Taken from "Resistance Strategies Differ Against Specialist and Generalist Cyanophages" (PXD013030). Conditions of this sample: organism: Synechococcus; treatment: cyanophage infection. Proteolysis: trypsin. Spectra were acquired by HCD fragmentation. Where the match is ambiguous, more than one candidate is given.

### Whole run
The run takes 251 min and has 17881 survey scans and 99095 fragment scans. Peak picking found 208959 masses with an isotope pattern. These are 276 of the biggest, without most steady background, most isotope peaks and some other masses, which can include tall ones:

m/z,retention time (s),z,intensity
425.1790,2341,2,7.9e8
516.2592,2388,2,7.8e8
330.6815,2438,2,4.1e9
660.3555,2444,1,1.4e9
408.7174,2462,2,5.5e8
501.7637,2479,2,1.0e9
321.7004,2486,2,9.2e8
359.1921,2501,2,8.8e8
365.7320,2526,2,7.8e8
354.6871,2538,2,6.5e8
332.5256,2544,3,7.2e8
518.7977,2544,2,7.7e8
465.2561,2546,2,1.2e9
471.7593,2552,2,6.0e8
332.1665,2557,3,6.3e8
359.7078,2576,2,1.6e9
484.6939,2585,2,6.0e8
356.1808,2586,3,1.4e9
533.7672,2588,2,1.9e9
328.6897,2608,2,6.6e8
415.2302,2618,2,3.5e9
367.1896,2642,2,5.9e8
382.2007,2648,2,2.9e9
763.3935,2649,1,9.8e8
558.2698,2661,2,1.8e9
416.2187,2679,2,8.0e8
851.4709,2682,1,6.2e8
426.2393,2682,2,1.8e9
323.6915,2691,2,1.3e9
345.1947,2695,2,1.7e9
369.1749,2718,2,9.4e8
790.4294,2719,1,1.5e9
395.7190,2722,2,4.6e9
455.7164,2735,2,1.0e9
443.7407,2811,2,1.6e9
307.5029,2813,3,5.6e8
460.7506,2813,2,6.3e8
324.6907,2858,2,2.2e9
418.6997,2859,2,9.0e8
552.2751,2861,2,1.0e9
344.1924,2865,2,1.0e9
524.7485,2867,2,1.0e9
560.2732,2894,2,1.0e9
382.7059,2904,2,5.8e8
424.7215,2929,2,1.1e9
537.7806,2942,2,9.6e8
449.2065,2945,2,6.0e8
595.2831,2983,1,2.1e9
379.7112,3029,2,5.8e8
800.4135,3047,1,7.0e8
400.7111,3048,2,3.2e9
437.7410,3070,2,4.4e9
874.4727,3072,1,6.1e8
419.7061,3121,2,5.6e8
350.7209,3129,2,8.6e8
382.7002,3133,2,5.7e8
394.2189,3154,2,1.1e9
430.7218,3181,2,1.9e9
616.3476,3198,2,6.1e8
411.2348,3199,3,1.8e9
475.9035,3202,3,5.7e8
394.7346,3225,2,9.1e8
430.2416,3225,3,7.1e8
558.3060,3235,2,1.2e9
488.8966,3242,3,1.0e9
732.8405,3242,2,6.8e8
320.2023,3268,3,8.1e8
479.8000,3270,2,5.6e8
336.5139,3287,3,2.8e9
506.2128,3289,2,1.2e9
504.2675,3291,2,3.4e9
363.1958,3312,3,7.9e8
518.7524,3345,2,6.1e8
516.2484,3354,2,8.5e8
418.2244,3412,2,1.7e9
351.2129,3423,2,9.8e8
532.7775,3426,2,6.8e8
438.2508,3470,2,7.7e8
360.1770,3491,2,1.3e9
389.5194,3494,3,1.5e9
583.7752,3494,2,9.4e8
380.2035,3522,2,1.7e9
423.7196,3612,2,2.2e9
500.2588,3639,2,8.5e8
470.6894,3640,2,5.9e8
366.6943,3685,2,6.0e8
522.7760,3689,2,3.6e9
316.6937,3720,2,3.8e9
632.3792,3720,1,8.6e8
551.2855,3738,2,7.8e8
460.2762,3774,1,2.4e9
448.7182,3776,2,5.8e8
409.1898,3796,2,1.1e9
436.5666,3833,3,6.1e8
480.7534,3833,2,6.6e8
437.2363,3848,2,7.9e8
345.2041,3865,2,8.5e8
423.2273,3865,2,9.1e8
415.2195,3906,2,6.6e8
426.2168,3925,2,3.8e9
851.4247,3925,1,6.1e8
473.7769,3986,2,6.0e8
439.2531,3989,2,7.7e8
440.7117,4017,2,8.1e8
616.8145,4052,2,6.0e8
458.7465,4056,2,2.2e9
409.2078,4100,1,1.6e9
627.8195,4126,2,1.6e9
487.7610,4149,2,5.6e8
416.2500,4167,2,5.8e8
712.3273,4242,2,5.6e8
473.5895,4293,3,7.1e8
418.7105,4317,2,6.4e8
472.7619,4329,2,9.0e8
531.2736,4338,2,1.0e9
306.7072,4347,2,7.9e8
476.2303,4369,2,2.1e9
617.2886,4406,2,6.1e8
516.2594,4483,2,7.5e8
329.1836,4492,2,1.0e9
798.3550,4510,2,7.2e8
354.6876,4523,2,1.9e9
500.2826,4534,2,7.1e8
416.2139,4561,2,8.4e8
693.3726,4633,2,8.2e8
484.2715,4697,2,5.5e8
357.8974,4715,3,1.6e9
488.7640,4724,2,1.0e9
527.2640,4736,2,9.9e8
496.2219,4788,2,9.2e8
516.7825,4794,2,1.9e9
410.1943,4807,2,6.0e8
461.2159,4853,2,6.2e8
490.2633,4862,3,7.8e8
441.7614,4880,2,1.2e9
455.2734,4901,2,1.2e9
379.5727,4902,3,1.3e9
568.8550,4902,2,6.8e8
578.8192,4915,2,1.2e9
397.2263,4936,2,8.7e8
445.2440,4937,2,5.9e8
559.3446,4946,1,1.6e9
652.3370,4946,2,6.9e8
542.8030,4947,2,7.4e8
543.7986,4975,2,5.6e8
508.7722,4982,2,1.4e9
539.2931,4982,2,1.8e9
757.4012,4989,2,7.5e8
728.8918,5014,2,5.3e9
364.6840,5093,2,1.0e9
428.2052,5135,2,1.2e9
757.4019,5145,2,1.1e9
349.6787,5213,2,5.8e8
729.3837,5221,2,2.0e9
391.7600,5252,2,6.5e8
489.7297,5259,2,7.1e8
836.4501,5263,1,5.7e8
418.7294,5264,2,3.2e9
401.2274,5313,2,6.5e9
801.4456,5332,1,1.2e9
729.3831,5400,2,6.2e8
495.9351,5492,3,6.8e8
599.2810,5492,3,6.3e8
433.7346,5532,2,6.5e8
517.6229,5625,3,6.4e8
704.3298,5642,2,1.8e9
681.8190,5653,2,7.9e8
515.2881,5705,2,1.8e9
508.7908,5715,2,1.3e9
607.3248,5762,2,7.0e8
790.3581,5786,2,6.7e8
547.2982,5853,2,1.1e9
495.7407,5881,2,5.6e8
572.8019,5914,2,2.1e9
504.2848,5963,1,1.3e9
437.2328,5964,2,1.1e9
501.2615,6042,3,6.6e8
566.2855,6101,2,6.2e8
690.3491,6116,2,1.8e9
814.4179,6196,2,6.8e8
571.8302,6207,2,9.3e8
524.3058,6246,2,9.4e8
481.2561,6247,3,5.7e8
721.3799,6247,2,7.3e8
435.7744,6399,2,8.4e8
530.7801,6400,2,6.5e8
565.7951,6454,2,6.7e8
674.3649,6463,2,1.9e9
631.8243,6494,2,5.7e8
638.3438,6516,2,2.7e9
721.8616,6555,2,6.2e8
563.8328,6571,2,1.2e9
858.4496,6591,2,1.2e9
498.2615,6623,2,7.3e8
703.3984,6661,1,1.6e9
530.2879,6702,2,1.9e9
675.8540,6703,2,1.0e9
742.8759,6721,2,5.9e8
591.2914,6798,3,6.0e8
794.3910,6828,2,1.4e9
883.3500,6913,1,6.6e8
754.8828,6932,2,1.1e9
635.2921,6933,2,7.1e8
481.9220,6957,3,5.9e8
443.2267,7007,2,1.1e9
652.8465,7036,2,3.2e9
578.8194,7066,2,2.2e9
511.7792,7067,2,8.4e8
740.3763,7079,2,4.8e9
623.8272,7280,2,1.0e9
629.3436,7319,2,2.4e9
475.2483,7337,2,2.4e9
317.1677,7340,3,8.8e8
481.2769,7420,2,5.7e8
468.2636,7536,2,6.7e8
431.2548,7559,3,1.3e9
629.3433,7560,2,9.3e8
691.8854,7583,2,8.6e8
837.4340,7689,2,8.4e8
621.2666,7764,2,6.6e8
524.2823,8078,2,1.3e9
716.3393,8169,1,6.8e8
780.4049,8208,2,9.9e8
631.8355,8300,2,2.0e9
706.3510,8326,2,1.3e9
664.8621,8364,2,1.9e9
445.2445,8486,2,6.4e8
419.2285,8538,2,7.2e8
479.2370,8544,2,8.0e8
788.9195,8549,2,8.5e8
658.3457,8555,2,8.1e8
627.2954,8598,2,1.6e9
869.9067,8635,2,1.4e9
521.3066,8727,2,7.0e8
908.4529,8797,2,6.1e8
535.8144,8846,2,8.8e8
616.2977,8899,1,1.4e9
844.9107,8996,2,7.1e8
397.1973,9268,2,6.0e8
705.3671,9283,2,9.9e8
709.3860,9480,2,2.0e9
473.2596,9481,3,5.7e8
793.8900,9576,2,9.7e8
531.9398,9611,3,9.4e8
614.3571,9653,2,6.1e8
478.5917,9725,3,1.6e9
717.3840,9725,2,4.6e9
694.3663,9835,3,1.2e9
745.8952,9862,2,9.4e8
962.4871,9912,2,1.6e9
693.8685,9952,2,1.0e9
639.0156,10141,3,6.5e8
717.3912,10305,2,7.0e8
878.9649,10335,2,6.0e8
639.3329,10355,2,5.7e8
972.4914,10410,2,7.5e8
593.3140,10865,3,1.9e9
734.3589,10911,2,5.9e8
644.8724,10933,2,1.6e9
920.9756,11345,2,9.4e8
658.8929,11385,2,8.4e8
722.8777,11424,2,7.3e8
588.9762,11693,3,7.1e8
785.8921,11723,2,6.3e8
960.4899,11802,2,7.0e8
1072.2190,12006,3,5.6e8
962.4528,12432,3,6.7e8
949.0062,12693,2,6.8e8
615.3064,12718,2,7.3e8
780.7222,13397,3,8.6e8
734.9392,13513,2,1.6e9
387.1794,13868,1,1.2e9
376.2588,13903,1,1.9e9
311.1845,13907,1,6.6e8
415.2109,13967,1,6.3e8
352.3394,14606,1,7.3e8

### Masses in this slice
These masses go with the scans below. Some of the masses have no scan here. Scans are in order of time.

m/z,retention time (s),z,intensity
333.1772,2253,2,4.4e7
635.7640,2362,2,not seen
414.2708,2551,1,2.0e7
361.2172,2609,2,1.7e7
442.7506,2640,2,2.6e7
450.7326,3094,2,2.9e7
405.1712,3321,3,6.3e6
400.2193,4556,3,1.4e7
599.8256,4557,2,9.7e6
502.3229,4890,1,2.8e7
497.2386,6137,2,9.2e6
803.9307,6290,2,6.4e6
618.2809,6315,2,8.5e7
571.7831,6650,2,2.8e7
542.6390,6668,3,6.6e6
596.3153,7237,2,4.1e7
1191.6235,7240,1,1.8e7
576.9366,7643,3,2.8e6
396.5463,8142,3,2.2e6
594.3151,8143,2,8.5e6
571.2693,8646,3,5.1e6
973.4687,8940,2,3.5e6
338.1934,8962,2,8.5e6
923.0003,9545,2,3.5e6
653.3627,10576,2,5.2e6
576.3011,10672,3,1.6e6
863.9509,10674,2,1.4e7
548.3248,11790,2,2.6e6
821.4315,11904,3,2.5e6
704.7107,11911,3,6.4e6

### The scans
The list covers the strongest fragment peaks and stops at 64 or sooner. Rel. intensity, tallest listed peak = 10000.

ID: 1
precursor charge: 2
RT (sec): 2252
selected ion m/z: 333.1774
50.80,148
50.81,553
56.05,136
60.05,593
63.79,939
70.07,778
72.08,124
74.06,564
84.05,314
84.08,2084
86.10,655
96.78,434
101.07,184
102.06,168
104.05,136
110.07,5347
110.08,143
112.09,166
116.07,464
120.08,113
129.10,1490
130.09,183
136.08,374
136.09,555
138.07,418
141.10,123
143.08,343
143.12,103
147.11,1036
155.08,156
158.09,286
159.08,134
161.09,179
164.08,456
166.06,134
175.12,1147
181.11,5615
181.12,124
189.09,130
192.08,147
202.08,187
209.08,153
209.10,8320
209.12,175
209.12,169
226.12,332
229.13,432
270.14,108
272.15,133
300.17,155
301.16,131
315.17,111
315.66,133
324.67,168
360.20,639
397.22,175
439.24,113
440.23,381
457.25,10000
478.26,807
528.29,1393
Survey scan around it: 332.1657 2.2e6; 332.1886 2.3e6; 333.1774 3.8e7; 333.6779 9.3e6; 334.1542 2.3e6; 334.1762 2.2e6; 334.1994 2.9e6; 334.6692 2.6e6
Possible peptides:
  HAPGAGR, probability 90%
Annotation: Imm-P 70.07, Imm-H 110.07, Imm-R-17 112.09, internal PG 155.08, y1-17 158.09, y1 175.12, a2 181.11, b2 209.10, internal APG 226.12, y5^2+ 229.13, y4 360.20, y5-17 440.23, y5 457.25, y6 528.29

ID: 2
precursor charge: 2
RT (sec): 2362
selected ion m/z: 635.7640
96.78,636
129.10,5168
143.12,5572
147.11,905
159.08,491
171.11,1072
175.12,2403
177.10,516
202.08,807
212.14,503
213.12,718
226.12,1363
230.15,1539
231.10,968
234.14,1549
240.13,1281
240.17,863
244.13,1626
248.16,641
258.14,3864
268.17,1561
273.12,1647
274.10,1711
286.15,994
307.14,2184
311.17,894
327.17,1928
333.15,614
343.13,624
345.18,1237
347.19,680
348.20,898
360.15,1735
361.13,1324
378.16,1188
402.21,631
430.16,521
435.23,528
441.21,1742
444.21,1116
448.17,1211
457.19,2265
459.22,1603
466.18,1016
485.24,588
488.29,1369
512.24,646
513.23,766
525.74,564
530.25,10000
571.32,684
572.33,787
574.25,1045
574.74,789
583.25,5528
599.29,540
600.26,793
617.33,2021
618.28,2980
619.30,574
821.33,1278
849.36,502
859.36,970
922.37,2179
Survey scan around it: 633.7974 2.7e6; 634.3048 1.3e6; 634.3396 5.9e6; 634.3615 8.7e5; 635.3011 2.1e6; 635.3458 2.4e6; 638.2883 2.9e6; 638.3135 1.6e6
Possible peptides: no reliable match

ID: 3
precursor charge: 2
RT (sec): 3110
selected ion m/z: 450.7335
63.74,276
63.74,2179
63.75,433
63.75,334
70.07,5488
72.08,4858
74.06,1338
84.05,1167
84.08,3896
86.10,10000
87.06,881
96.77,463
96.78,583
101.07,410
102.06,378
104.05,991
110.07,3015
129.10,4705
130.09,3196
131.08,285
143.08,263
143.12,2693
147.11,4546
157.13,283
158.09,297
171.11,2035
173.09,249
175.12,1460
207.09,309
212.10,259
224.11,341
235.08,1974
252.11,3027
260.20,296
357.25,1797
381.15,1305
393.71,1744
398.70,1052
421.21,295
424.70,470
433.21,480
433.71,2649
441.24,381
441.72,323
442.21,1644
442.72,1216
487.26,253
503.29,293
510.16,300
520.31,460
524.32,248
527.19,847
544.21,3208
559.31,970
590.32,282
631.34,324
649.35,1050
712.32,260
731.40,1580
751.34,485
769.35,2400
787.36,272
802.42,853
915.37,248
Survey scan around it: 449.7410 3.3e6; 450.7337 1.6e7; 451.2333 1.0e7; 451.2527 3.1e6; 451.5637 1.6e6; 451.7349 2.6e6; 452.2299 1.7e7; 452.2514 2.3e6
Possible peptides:
  NHEYPLK, probability 99%
Annotation: Imm-P 70.07, Imm-E-18 84.05, Imm-K-17 84.08, Imm-L/I 86.10, a1 87.06, Imm-E 102.06, Imm-H 110.07, y1-18 129.10, y1-17 130.09, y1 147.11, a2 224.11, b2-17 235.08, b2 252.11, y2 260.20, y3 357.25, b3 381.15, y6^2+ 393.71, parent-18^2+ 441.72, parent-17^2+ 442.21, y4 520.31, b4-17 527.19, b4 544.21, y5-18 631.34, y5 649.35

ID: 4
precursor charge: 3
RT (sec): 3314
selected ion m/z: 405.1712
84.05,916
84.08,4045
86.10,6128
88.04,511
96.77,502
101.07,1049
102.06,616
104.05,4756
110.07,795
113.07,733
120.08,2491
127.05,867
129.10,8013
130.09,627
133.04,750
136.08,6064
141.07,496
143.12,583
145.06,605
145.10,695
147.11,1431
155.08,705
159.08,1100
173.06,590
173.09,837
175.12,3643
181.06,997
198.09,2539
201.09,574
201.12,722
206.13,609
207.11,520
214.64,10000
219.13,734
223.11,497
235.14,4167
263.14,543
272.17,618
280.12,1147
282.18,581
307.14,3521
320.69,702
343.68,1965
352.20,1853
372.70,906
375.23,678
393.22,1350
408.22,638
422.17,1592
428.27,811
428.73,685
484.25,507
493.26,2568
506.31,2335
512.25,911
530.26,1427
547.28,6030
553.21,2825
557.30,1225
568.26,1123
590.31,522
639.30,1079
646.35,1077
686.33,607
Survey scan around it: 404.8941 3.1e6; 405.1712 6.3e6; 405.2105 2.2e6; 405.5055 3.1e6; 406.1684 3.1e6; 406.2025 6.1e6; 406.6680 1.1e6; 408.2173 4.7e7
Possible peptides:
  DKTGAGMMDC[Carbamidomethyl]K, probability 99%
Annotation: Imm-K-17 84.08, a1 88.04, Imm-M 104.05, y1-18 129.10, y1-17 130.09, Imm-C(cam) 133.04, y1 147.11, b3^2+ 173.09, y2 307.14, y3 422.17, b6-18 512.25, b6 530.26, y4 553.21

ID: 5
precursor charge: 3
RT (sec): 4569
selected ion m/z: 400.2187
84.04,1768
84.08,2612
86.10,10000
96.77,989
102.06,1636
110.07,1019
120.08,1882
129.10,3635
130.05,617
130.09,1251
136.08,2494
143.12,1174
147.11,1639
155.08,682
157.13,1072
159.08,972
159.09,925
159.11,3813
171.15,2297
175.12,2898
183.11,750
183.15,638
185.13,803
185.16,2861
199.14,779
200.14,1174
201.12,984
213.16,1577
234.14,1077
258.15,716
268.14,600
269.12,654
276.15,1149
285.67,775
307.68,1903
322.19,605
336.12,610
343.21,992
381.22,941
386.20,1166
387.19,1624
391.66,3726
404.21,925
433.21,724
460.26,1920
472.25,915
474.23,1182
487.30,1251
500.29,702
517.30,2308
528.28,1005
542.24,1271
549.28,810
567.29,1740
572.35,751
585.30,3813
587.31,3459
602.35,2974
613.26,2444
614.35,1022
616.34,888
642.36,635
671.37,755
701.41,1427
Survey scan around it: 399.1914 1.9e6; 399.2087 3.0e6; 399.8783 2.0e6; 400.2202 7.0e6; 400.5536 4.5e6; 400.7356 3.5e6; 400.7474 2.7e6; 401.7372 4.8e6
Possible peptides:
  ERLEGPLQEK, probability 99%
Annotation: Imm-E-18 84.04, Imm-K-17 84.08, Imm-L/I 86.10, a1 102.06, y1-18 129.10, y1-17 130.09, y1 147.11, y2-18 258.15, b2-18 268.14, b2-17 269.12, y2 276.15, y5^2+ 307.68, b3-18 381.22, y3-18 386.20, y3-17 387.19, y3 404.21, y4 517.30, b4 528.28, b5-18 567.29, b5 585.30, y5 614.35, y6 671.37

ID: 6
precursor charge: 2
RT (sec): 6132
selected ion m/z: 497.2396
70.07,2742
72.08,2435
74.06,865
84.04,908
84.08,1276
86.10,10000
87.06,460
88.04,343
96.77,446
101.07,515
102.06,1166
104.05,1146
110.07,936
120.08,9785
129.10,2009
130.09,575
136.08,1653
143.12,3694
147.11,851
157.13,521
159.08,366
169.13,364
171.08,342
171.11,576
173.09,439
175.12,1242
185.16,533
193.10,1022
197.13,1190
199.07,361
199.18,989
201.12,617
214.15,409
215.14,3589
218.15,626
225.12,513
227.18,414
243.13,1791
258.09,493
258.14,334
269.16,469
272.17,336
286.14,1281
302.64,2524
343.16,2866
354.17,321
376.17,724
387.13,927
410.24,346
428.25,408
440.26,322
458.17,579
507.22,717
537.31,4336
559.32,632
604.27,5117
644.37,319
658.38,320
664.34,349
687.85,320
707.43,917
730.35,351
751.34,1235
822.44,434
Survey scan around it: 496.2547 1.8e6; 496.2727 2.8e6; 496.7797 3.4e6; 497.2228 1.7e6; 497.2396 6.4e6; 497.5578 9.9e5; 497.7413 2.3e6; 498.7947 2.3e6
Possible peptides:
  ELFPC[Carbamidomethyl]EAK, probability 98%
Annotation: Imm-P 70.07, Imm-E-18 84.04, Imm-K-17 84.08, Imm-L/I 86.10, a1 102.06, Imm-F 120.08, y1-18 129.10, y1-17 130.09, y1 147.11, y2-17 201.12, a2 215.14, y2 218.15, b2-18 225.12, b2 243.13, internal PC[Carbamidomethyl] 258.09, y5^2+ 302.64, y6^2+ 376.17, internal PC[Carbamidomethyl]E 387.13, internal PC[Carbamidomethyl]EA 458.17, y4 507.22, y5 604.27, y6 751.34

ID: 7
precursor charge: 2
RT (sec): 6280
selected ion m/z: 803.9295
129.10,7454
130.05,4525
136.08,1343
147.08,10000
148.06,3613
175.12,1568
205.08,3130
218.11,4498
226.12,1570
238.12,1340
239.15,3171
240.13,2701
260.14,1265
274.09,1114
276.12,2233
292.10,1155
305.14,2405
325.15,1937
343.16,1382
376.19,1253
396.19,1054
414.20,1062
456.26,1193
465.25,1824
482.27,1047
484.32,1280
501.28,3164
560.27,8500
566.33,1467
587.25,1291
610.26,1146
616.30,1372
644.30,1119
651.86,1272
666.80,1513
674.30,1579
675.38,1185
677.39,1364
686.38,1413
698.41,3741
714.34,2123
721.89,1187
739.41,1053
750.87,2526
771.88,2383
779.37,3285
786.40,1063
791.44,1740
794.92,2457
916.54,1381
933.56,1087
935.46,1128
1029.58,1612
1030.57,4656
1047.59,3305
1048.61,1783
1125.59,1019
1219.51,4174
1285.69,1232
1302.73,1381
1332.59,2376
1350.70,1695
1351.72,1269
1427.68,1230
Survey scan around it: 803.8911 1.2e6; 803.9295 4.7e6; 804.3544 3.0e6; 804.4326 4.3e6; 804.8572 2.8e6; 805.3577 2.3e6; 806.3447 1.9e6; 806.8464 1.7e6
Possible peptides:
  QKPQPLQLNPSASAQ, probability 99%
Annotation: y1-17 130.05, y1 147.08, y2 218.11, internal PQ 226.12, b2-18 239.15, b2-17 240.13, y3 305.14, internal PSAS 343.16, y4 376.19, internal PSASA 414.20, b4-17 465.25, b4 482.27, y6 560.27, internal PLQLN 566.33, b12^2+ 651.86, y7 674.30, b6-17 675.38, b13-18^2+ 686.38, b14-18^2+ 721.89, parent-18^2+ 794.92, b8-17 916.54, b8 933.56, b9-18 1029.58, b9-17 1030.57, b9 1047.59, y11 1125.59, b12-17 1285.69, b12 1302.73, y13 1350.70

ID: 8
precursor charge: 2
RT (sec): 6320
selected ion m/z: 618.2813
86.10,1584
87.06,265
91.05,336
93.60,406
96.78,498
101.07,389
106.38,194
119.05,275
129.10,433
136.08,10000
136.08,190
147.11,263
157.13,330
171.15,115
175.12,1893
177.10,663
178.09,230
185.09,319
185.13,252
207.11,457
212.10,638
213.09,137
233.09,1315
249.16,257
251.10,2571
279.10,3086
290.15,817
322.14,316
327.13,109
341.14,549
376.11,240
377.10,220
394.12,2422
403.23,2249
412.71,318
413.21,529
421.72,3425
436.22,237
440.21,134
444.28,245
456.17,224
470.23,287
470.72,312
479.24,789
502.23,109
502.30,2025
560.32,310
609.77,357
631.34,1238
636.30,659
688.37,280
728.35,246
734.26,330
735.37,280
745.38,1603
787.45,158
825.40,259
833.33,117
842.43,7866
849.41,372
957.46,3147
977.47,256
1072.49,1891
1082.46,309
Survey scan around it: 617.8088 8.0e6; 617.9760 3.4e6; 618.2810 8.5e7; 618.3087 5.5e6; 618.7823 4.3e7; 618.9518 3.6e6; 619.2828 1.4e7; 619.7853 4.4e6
Possible peptides:
  YDDPNEVLDR, probability 99%
Annotation: Imm-L/I 86.10, Imm-N 87.06, Imm-Y 136.08, y1 175.12, internal DP-28 185.09, internal PN 212.10, internal DP 213.09, a2 251.10, b2 279.10, y2 290.15, internal DPN 327.13, internal PNE 341.14, b3-18 376.11, b3 394.12, y3 403.23, y7-18^2+ 412.71, y7-17^2+ 413.21, y7^2+ 421.72, internal PNEV 440.21, internal DPNE 456.17, y8-18^2+ 470.23, y8-17^2+ 470.72, y8^2+ 479.24, y4 502.30, parent-17^2+ 609.77, y5 631.34, y6-17 728.35, b6 734.26, y6 745.38, b7 833.33, y7 842.43, y8 957.46, y9 1072.49

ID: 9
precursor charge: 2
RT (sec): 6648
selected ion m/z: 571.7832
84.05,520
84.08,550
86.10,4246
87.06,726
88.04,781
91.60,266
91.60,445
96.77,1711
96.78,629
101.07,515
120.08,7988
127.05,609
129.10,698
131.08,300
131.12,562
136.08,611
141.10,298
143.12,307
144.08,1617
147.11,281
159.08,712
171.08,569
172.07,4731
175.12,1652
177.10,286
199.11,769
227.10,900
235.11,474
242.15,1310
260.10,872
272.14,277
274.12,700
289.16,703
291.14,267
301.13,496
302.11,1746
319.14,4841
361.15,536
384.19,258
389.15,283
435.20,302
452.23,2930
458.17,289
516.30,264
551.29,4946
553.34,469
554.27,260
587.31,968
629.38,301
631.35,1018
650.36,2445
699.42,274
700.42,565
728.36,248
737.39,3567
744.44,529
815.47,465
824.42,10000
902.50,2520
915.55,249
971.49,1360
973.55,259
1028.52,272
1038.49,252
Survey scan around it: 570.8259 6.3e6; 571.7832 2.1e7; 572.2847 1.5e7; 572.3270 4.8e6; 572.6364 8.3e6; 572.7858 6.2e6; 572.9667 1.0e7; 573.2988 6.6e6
Possible peptides:
  NGFSSVVYNR, probability 99%
Annotation: a1 87.06, Imm-F 120.08, Imm-Y 136.08, a2 144.08, b2 172.07, y1 175.12, internal FS 235.11, y2-17 272.14, y2 289.16, a3 291.14, b3-18 301.13, b3-17 302.11, b3 319.14, b4-17 389.15, y3-17 435.20, y3 452.23, y4 551.29, y5 650.36, y6 737.39, y7 824.42, y8 971.49, y9 1028.52

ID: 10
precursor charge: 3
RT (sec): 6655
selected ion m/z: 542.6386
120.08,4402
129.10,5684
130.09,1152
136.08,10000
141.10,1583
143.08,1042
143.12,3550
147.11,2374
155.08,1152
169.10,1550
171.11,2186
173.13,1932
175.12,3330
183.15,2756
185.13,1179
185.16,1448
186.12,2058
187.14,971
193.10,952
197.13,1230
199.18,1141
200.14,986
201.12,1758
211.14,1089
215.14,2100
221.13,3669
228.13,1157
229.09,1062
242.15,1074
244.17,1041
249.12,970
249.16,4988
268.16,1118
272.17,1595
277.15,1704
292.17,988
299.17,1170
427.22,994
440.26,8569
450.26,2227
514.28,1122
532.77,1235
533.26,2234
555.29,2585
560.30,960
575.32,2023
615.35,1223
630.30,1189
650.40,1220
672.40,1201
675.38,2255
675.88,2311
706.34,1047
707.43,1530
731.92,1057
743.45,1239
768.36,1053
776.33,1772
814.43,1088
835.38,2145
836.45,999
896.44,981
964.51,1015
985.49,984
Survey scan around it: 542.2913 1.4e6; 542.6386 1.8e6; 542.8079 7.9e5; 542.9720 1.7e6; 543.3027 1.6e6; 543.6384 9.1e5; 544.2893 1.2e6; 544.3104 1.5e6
Possible peptides:
  YLTVK[Carbamidomethyl]QEGPLPAPR, probability 90%
Annotation: Imm-Y 136.08, y1 175.12, a2 249.16, internal GPL 268.16, y2 272.17, b2 277.15, y4 440.26, y10^2+ 575.32, y6 650.40, y12^2+ 675.38, y12^2+ 13C 675.88, y7 707.43, y13^2+ 731.92, y8 836.45, y9 964.51

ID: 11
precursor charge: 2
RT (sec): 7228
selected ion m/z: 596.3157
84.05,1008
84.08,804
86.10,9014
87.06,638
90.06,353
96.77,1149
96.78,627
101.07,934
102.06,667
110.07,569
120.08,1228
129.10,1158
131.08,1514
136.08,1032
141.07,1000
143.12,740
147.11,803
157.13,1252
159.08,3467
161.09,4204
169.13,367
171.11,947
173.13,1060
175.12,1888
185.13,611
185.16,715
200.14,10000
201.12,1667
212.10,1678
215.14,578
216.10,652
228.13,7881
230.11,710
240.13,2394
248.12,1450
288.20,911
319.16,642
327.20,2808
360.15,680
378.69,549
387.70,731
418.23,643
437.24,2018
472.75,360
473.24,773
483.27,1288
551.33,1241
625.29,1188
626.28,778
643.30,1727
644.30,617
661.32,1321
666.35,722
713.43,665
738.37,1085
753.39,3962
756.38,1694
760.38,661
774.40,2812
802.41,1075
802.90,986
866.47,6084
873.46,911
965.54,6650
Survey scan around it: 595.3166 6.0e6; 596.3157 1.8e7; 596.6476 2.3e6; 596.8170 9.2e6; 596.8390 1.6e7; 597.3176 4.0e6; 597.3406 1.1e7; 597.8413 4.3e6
Possible peptides:
  ISSNASTIVASAA, probability 99%
Annotation: Imm-L/I 86.10, Imm-N 87.06, y1 90.06, y2 161.09, a2 173.13, b2 201.12, y3-18 230.11, y3 248.12, y4 319.16, internal SSNA 360.15, y5 418.23, b5 473.24, b7-18 643.30, b7 661.32, b8-18 756.38, b8 774.40, b9 873.46

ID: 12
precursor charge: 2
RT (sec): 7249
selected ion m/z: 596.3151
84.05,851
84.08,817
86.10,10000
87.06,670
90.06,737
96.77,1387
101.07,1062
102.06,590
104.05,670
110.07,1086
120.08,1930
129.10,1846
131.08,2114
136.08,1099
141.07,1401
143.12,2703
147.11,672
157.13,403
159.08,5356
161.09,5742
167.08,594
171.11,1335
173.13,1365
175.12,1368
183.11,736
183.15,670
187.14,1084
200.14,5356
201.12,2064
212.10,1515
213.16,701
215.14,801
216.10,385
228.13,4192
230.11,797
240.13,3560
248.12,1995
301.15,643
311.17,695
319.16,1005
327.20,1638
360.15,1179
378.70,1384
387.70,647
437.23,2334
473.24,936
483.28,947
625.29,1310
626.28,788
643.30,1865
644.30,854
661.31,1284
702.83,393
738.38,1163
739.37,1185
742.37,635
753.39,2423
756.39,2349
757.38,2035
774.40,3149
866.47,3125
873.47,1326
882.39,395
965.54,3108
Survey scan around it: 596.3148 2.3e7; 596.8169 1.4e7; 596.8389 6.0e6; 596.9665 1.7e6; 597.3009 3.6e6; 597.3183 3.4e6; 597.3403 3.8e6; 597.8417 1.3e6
Same precursor as scan 11 and at about the same time. The peaks in common include scan 11's b5, b7, b8, b9, y1, y2, y3 and y4.
Possible peptides:
  ISSNASTIVASAA, probability 99%
Annotation: Imm-L/I 86.10, Imm-N 87.06, y1 90.06, y2 161.09, a2 173.13, b2-18 183.11, b2 201.12, y3-18 230.11, y3 248.12, y4-18 301.15, y4 319.16, internal SSNA 360.15, b5 473.24, b7-18 643.30, b7 661.31, b8-18 756.39, b8-17 757.38, b8 774.40, b9 873.47

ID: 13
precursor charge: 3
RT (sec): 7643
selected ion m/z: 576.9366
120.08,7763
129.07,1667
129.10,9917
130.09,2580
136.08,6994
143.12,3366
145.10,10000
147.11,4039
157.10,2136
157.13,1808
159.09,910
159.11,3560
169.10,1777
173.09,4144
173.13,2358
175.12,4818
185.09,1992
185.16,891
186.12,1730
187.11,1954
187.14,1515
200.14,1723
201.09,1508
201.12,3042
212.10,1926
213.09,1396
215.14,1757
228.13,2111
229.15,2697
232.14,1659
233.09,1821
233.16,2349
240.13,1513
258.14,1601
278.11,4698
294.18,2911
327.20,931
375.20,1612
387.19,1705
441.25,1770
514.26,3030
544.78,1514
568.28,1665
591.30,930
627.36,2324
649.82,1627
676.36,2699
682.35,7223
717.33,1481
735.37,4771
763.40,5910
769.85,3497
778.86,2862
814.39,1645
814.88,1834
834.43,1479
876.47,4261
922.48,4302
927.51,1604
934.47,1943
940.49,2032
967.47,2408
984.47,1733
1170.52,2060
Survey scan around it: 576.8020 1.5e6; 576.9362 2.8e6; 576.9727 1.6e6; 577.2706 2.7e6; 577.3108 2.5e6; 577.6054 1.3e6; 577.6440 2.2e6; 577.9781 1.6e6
Possible peptides:
  M[Oxidation]DVGLGHWVDGGQQGR selected as M+1, probability 20%
  MDVGLGHW[Oxidation]VDGGQQGR selected as M+1, probability 5%
Positional isomers that this scan does not fully resolve.
Annotation (first sequence): Imm-W 159.09, y1 175.12, y2 232.14, y7 717.33, y9-18 984.47

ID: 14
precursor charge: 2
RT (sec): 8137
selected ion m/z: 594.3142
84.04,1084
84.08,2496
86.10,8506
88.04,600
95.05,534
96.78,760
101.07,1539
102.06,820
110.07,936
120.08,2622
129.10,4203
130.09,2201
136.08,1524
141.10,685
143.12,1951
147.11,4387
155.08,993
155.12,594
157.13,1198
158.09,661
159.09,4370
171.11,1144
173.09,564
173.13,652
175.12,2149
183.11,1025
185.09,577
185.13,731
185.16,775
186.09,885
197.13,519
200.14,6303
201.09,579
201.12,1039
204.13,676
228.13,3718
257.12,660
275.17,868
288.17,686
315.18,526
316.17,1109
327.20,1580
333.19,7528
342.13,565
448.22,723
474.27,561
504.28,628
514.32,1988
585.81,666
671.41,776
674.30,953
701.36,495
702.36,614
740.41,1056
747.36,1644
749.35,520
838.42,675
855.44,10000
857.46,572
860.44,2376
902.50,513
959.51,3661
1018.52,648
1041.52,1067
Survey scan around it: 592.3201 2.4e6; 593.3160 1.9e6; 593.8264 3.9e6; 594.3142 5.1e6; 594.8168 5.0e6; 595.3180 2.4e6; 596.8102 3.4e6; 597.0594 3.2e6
Possible peptides:
  RLLMPEDWK, probability 99%
Annotation: Imm-E-18 84.04, Imm-K-17 84.08, Imm-L/I 86.10, Imm-D 88.04, Imm-E 102.06, y1-18 129.10, y1-17 130.09, y1 147.11, Imm-W 159.09, y2-18 315.18, y2-17 316.17, y2 333.19, internal PED 342.13, y3 448.22, b4 514.32, y5 674.30, b6 740.41, b7-17 838.42, b7 855.44, b8 1041.52
Probable co-eluting peptide: NIVLNEISER (2+, m/z 593.82): y1 175.12, b2 228.13, b3 327.20, y6 747.36, y7 860.44, y8 959.51

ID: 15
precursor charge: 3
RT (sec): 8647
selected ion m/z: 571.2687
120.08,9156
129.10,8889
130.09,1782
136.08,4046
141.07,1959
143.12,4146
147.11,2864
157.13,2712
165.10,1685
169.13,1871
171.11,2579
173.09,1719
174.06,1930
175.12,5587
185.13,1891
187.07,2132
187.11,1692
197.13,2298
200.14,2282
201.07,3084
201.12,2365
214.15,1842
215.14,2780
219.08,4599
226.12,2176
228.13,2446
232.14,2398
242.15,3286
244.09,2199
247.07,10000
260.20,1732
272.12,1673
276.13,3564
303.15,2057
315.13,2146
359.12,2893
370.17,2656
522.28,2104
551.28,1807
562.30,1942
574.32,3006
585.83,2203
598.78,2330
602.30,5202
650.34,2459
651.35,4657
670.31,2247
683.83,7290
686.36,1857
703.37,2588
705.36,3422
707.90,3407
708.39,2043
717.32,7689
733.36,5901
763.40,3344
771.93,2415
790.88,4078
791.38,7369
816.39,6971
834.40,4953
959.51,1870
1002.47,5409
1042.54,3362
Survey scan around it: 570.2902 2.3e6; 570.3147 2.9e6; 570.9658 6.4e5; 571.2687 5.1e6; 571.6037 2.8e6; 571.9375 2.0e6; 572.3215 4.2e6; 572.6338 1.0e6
Possible peptides:
  MDVGLGHWVDGGQQGR, probability 99%
Annotation: y1 175.12, a2 219.08, internal GLG 228.13, y2 232.14, b2 247.07, internal DVG 272.12, y11^2+ 598.78, y6 602.30, y13^2+ 683.83, y7 717.32, y14^2+ 733.36, y15^2+ 790.88, y15^2+ 13C 791.38, y8 816.39, y9 1002.47

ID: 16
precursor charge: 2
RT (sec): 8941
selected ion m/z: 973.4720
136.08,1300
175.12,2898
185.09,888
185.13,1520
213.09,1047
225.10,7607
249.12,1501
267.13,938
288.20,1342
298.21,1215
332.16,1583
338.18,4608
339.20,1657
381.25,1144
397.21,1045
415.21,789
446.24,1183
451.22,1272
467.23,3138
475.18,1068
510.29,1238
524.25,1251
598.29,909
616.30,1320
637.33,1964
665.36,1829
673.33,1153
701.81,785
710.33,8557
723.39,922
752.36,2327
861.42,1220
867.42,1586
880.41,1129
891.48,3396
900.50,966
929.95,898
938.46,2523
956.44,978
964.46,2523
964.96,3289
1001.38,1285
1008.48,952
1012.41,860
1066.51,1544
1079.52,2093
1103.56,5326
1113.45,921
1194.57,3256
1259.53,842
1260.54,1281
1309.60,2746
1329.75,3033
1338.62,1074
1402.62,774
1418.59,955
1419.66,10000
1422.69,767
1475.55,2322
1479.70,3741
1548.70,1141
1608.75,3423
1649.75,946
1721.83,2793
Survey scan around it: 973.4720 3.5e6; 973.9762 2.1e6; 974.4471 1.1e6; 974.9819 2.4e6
Possible peptides:
  SHLEGLDQQASDFTELR, probability 90%
Annotation: y1 175.12, b2 225.10, internal FT 249.12, y2 288.20, b3 338.18, b4 467.23, b5 524.25, b6 637.33, y5 665.36, b7 752.36, y15^2+ 861.42, y7 867.42, b8 880.41, y16^2+ 929.95, y8 938.46, parent-18^2+ 964.46, parent-17^2+ 964.96, b9 1008.48, y9 1066.51, b10 1079.52, y10 1194.57, y11 1309.60, y12 1422.69, y13 1479.70, y14 1608.75, y15 1721.83
Probable co-eluting peptide: ALLTEPQDGNNSFNSLAR (2+, m/z 973.98): b2 185.13, b3 298.21, y13 1419.66, y14 1548.70, y15 1649.75

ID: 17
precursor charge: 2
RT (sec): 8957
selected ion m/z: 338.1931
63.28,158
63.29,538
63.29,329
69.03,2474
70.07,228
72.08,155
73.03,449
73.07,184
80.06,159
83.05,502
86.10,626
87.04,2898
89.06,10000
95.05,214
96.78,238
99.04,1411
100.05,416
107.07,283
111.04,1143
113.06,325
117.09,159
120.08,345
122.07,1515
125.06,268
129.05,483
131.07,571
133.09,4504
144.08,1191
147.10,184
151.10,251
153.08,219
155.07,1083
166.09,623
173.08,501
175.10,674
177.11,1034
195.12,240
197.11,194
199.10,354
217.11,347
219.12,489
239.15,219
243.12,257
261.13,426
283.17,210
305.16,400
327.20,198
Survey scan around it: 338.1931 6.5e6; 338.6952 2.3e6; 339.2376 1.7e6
Possible peptides: none found

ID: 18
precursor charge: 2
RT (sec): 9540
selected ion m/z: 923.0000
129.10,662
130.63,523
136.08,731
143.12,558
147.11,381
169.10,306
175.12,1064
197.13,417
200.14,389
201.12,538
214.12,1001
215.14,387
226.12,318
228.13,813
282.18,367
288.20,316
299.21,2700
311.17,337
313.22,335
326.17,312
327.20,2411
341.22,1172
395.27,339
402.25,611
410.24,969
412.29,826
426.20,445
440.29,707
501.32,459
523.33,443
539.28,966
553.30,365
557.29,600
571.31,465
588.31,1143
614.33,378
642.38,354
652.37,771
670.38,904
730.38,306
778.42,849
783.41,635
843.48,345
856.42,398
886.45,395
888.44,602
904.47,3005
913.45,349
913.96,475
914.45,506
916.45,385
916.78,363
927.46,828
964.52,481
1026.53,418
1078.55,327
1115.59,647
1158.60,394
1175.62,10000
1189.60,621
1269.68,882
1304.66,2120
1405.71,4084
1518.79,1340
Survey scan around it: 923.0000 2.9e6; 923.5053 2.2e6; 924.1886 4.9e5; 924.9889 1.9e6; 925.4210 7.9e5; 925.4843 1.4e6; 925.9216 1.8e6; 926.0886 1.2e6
Possible peptides:
  VGGIITEPNSVNYVNLR, probability 99%
Annotation: a2 129.10, Imm-Y 136.08, y1 175.12, internal IT-18 197.13, internal NL-28 200.14, b3 214.12, internal IT 215.14, internal NL 228.13, y2 288.20, a4 299.21, b4 327.20, internal GGII 341.22, y3 402.25, a5 412.29, b5 440.29, y4 501.32, b6-18 523.33, y10^2+ 588.31, a7 642.38, b7-18 652.37, b7 670.38, y6 778.42, y8 964.52, y9 1078.55, y10-17 1158.60, y10 1175.62, y11 1304.66, y12 1405.71, y13 1518.79

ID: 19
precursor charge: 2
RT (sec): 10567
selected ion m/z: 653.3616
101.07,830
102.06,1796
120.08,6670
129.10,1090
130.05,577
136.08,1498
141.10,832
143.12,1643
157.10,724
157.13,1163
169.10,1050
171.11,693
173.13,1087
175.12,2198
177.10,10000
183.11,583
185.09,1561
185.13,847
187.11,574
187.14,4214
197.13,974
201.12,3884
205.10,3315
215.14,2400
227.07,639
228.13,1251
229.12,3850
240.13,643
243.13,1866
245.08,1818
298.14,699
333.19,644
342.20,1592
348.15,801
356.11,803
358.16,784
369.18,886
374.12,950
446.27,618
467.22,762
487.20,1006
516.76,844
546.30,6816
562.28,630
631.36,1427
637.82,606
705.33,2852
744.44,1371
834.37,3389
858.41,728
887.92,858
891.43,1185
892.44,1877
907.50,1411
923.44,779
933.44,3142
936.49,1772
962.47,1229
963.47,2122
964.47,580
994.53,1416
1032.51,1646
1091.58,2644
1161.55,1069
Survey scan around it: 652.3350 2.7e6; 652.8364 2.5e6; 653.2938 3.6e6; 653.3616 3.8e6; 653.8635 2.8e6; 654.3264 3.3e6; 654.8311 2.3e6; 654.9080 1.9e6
Possible peptides:
  TLPSYLNALTGR, probability 99%
Annotation: Imm-Y 136.08, y1 175.12, a2 187.14, b2-18 197.13, b2 215.14, y3 333.19, internal PSY 348.15, y4 446.27, y10^2+ 546.30, y7 744.44, y8 907.50, y9 994.53, y10 1091.58

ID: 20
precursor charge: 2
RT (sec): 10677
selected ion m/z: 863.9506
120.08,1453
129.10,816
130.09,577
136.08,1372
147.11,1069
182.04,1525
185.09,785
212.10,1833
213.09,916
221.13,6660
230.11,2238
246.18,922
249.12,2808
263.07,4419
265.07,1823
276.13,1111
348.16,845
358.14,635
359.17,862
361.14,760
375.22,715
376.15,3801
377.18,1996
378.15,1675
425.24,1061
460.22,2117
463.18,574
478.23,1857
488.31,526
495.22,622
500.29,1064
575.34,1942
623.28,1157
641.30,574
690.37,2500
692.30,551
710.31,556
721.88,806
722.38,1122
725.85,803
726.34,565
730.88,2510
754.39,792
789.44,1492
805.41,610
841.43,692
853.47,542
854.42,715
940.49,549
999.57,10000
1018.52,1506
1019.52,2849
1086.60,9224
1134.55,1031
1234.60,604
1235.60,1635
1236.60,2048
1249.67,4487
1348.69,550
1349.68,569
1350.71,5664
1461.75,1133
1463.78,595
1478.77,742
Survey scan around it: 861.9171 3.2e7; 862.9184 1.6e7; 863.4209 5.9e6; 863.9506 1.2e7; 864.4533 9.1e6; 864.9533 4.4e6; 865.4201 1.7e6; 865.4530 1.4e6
Possible peptides:
  TFQTYSPLVDSIEVK, probability 99%
Annotation: Imm-F 120.08, y1-18 129.10, y1-17 130.09, Imm-Y 136.08, y1 147.11, internal SP 185.09, internal QT-18 212.10, a2 221.13, internal QT 230.11, y2 246.18, b2 249.12, internal FQ 276.13, internal YSP 348.16, b3-18 359.17, y3 375.22, b3 377.18, internal PLVD 425.24, b4-18 460.22, b4 478.23, y4 488.31, y9^2+ 500.29, y5 575.34, b5-18 623.28, b5 641.30, y6 690.37, b6-18 710.31, y13-18^2+ 730.88, y7 789.44, y9 999.57, b9-18 1019.52, y10 1086.60, b10-18 1134.55, y11 1249.67, y12 1350.71, y13-17 1461.75, y13 1478.77

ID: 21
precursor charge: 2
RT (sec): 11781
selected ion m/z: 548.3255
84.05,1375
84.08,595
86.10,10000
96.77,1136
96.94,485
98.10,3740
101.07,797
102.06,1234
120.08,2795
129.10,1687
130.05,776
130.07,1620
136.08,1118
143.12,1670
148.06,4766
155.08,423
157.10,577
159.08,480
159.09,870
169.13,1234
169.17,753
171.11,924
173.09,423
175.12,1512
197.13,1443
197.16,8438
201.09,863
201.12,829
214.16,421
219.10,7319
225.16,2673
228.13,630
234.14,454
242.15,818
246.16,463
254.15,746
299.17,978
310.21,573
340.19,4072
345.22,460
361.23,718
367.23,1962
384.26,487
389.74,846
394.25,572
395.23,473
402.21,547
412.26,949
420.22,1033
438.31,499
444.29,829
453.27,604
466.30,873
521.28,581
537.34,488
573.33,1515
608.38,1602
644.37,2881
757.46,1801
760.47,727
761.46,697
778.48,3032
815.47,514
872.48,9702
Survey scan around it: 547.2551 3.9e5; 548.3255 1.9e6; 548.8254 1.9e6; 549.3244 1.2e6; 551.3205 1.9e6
Possible peptides:
  QLGIPVLGVAE, probability 99%
Annotation: Imm-E-18 84.05, Imm-L/I 86.10, a1 101.07, Imm-E 102.06, y1-18 130.05, y1 148.06, y2-18 201.09, a2 214.16, y2 219.10, internal GVA 228.13, b2 242.15, b3 299.17, internal IPV 310.21, internal GIPV 367.23, a4 384.26, b4-18 394.25, b4-17 395.23, b4 412.26, internal PVLGV 466.30, internal PVLGVA 537.34, b6 608.38, b8-18 760.47, b8 778.48

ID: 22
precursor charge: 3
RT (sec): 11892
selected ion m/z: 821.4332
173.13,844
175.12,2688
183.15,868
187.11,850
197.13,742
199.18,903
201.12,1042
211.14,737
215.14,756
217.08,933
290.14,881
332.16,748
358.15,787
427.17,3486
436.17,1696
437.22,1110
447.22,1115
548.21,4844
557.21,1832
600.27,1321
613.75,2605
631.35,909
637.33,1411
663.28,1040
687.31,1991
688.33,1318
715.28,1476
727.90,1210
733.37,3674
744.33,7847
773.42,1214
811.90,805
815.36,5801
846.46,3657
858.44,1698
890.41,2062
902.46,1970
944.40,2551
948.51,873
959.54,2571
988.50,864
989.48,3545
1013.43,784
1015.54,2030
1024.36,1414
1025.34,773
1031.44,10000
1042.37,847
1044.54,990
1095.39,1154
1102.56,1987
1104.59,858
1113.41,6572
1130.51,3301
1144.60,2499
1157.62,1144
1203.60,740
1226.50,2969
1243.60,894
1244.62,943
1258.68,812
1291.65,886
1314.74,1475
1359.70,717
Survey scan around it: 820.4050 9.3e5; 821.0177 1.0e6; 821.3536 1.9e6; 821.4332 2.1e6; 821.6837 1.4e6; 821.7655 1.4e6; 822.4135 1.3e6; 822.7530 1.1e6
Possible peptides:
  KAMLEDMAVLTNGQLITEDAGLK selected as M+1, probability 90%
Annotation: b6 688.33, y14-18^2+ 727.90, y7 733.37, y8 846.46, b8 890.41, y9 959.54, b9 989.48, b10 1102.56, y11 1144.60, b11 1203.60, y12 1258.68, y13 1359.70

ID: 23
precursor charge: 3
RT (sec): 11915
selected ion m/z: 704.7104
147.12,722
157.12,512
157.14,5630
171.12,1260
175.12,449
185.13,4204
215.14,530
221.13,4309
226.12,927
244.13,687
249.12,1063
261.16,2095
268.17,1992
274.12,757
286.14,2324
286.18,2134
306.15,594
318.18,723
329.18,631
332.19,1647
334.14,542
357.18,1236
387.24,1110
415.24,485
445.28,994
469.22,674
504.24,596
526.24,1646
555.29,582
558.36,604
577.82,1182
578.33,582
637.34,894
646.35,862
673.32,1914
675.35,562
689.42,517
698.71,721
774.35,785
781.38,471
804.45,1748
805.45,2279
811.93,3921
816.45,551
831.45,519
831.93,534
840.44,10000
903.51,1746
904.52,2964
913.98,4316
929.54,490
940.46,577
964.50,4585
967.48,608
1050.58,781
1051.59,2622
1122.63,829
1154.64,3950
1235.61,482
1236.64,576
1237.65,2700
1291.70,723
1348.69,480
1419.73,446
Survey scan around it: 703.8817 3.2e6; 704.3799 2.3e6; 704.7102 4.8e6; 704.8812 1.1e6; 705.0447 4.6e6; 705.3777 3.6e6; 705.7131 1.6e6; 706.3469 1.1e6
Possible peptides:
  ALTFGPSFHPQIEEILANK, probability 99%
Annotation: y1 147.12, a2 157.14, b2 185.13, internal TF-28 221.13, internal PQ 226.12, y2-17 244.13, internal TF 249.12, y2 261.16, b3-18 268.17, b3 286.18, internal TFG 306.15, y3 332.19, b4-18 415.24, y4 445.28, internal PSFH 469.22, y5 558.36, y10^2+ 577.82, y11^2+ 646.35, parent-18^3+ 698.71, y14^2+ 811.93, y7 816.45, y15-18^2+ 831.45, y15-17^2+ 831.93, y15^2+ 840.44, y16^2+ 913.98, b9-18 940.46, y17^2+ 964.50, y10 1154.64, y11 1291.70

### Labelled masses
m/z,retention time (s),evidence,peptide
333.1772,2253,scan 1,HAPGAGR
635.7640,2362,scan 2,no label
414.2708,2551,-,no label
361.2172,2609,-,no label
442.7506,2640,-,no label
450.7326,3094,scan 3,NHEYPLK
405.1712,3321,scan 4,DKTGAGMMDC[Carbamidomethyl]K
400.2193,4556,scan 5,ERLEGPLQEK
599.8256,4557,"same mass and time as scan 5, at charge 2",ERLEGPLQEK
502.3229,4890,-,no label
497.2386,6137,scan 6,ELFPC[Carbamidomethyl]EAK
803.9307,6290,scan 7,QKPQPLQLNPSASAQ
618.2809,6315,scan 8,YDDPNEVLDR
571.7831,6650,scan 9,NGFSSVVYNR
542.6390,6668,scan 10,YLTVK[Carbamidomethyl]QEGPLPAPR
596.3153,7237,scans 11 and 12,ISSNASTIVASAA
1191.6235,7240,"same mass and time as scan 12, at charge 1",ISSNASTIVASAA
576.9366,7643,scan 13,M[Oxidation]DVGLGHWVDGGQQGR selected as M+1 (only a guess)
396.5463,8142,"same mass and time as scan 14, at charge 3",RLLMPEDWK
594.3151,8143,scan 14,RLLMPEDWK
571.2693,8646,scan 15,MDVGLGHWVDGGQQGR
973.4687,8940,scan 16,SHLEGLDQQASDFTELR
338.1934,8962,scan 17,no label
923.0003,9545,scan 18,VGGIITEPNSVNYVNLR
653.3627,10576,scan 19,TLPSYLNALTGR
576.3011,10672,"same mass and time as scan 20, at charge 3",TFQTYSPLVDSIEVK
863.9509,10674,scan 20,TFQTYSPLVDSIEVK
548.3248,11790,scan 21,QLGIPVLGVAE
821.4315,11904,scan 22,KAMLEDMAVLTNGQLITEDAGLK selected as M+1
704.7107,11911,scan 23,ALTFGPSFHPQIEEILANK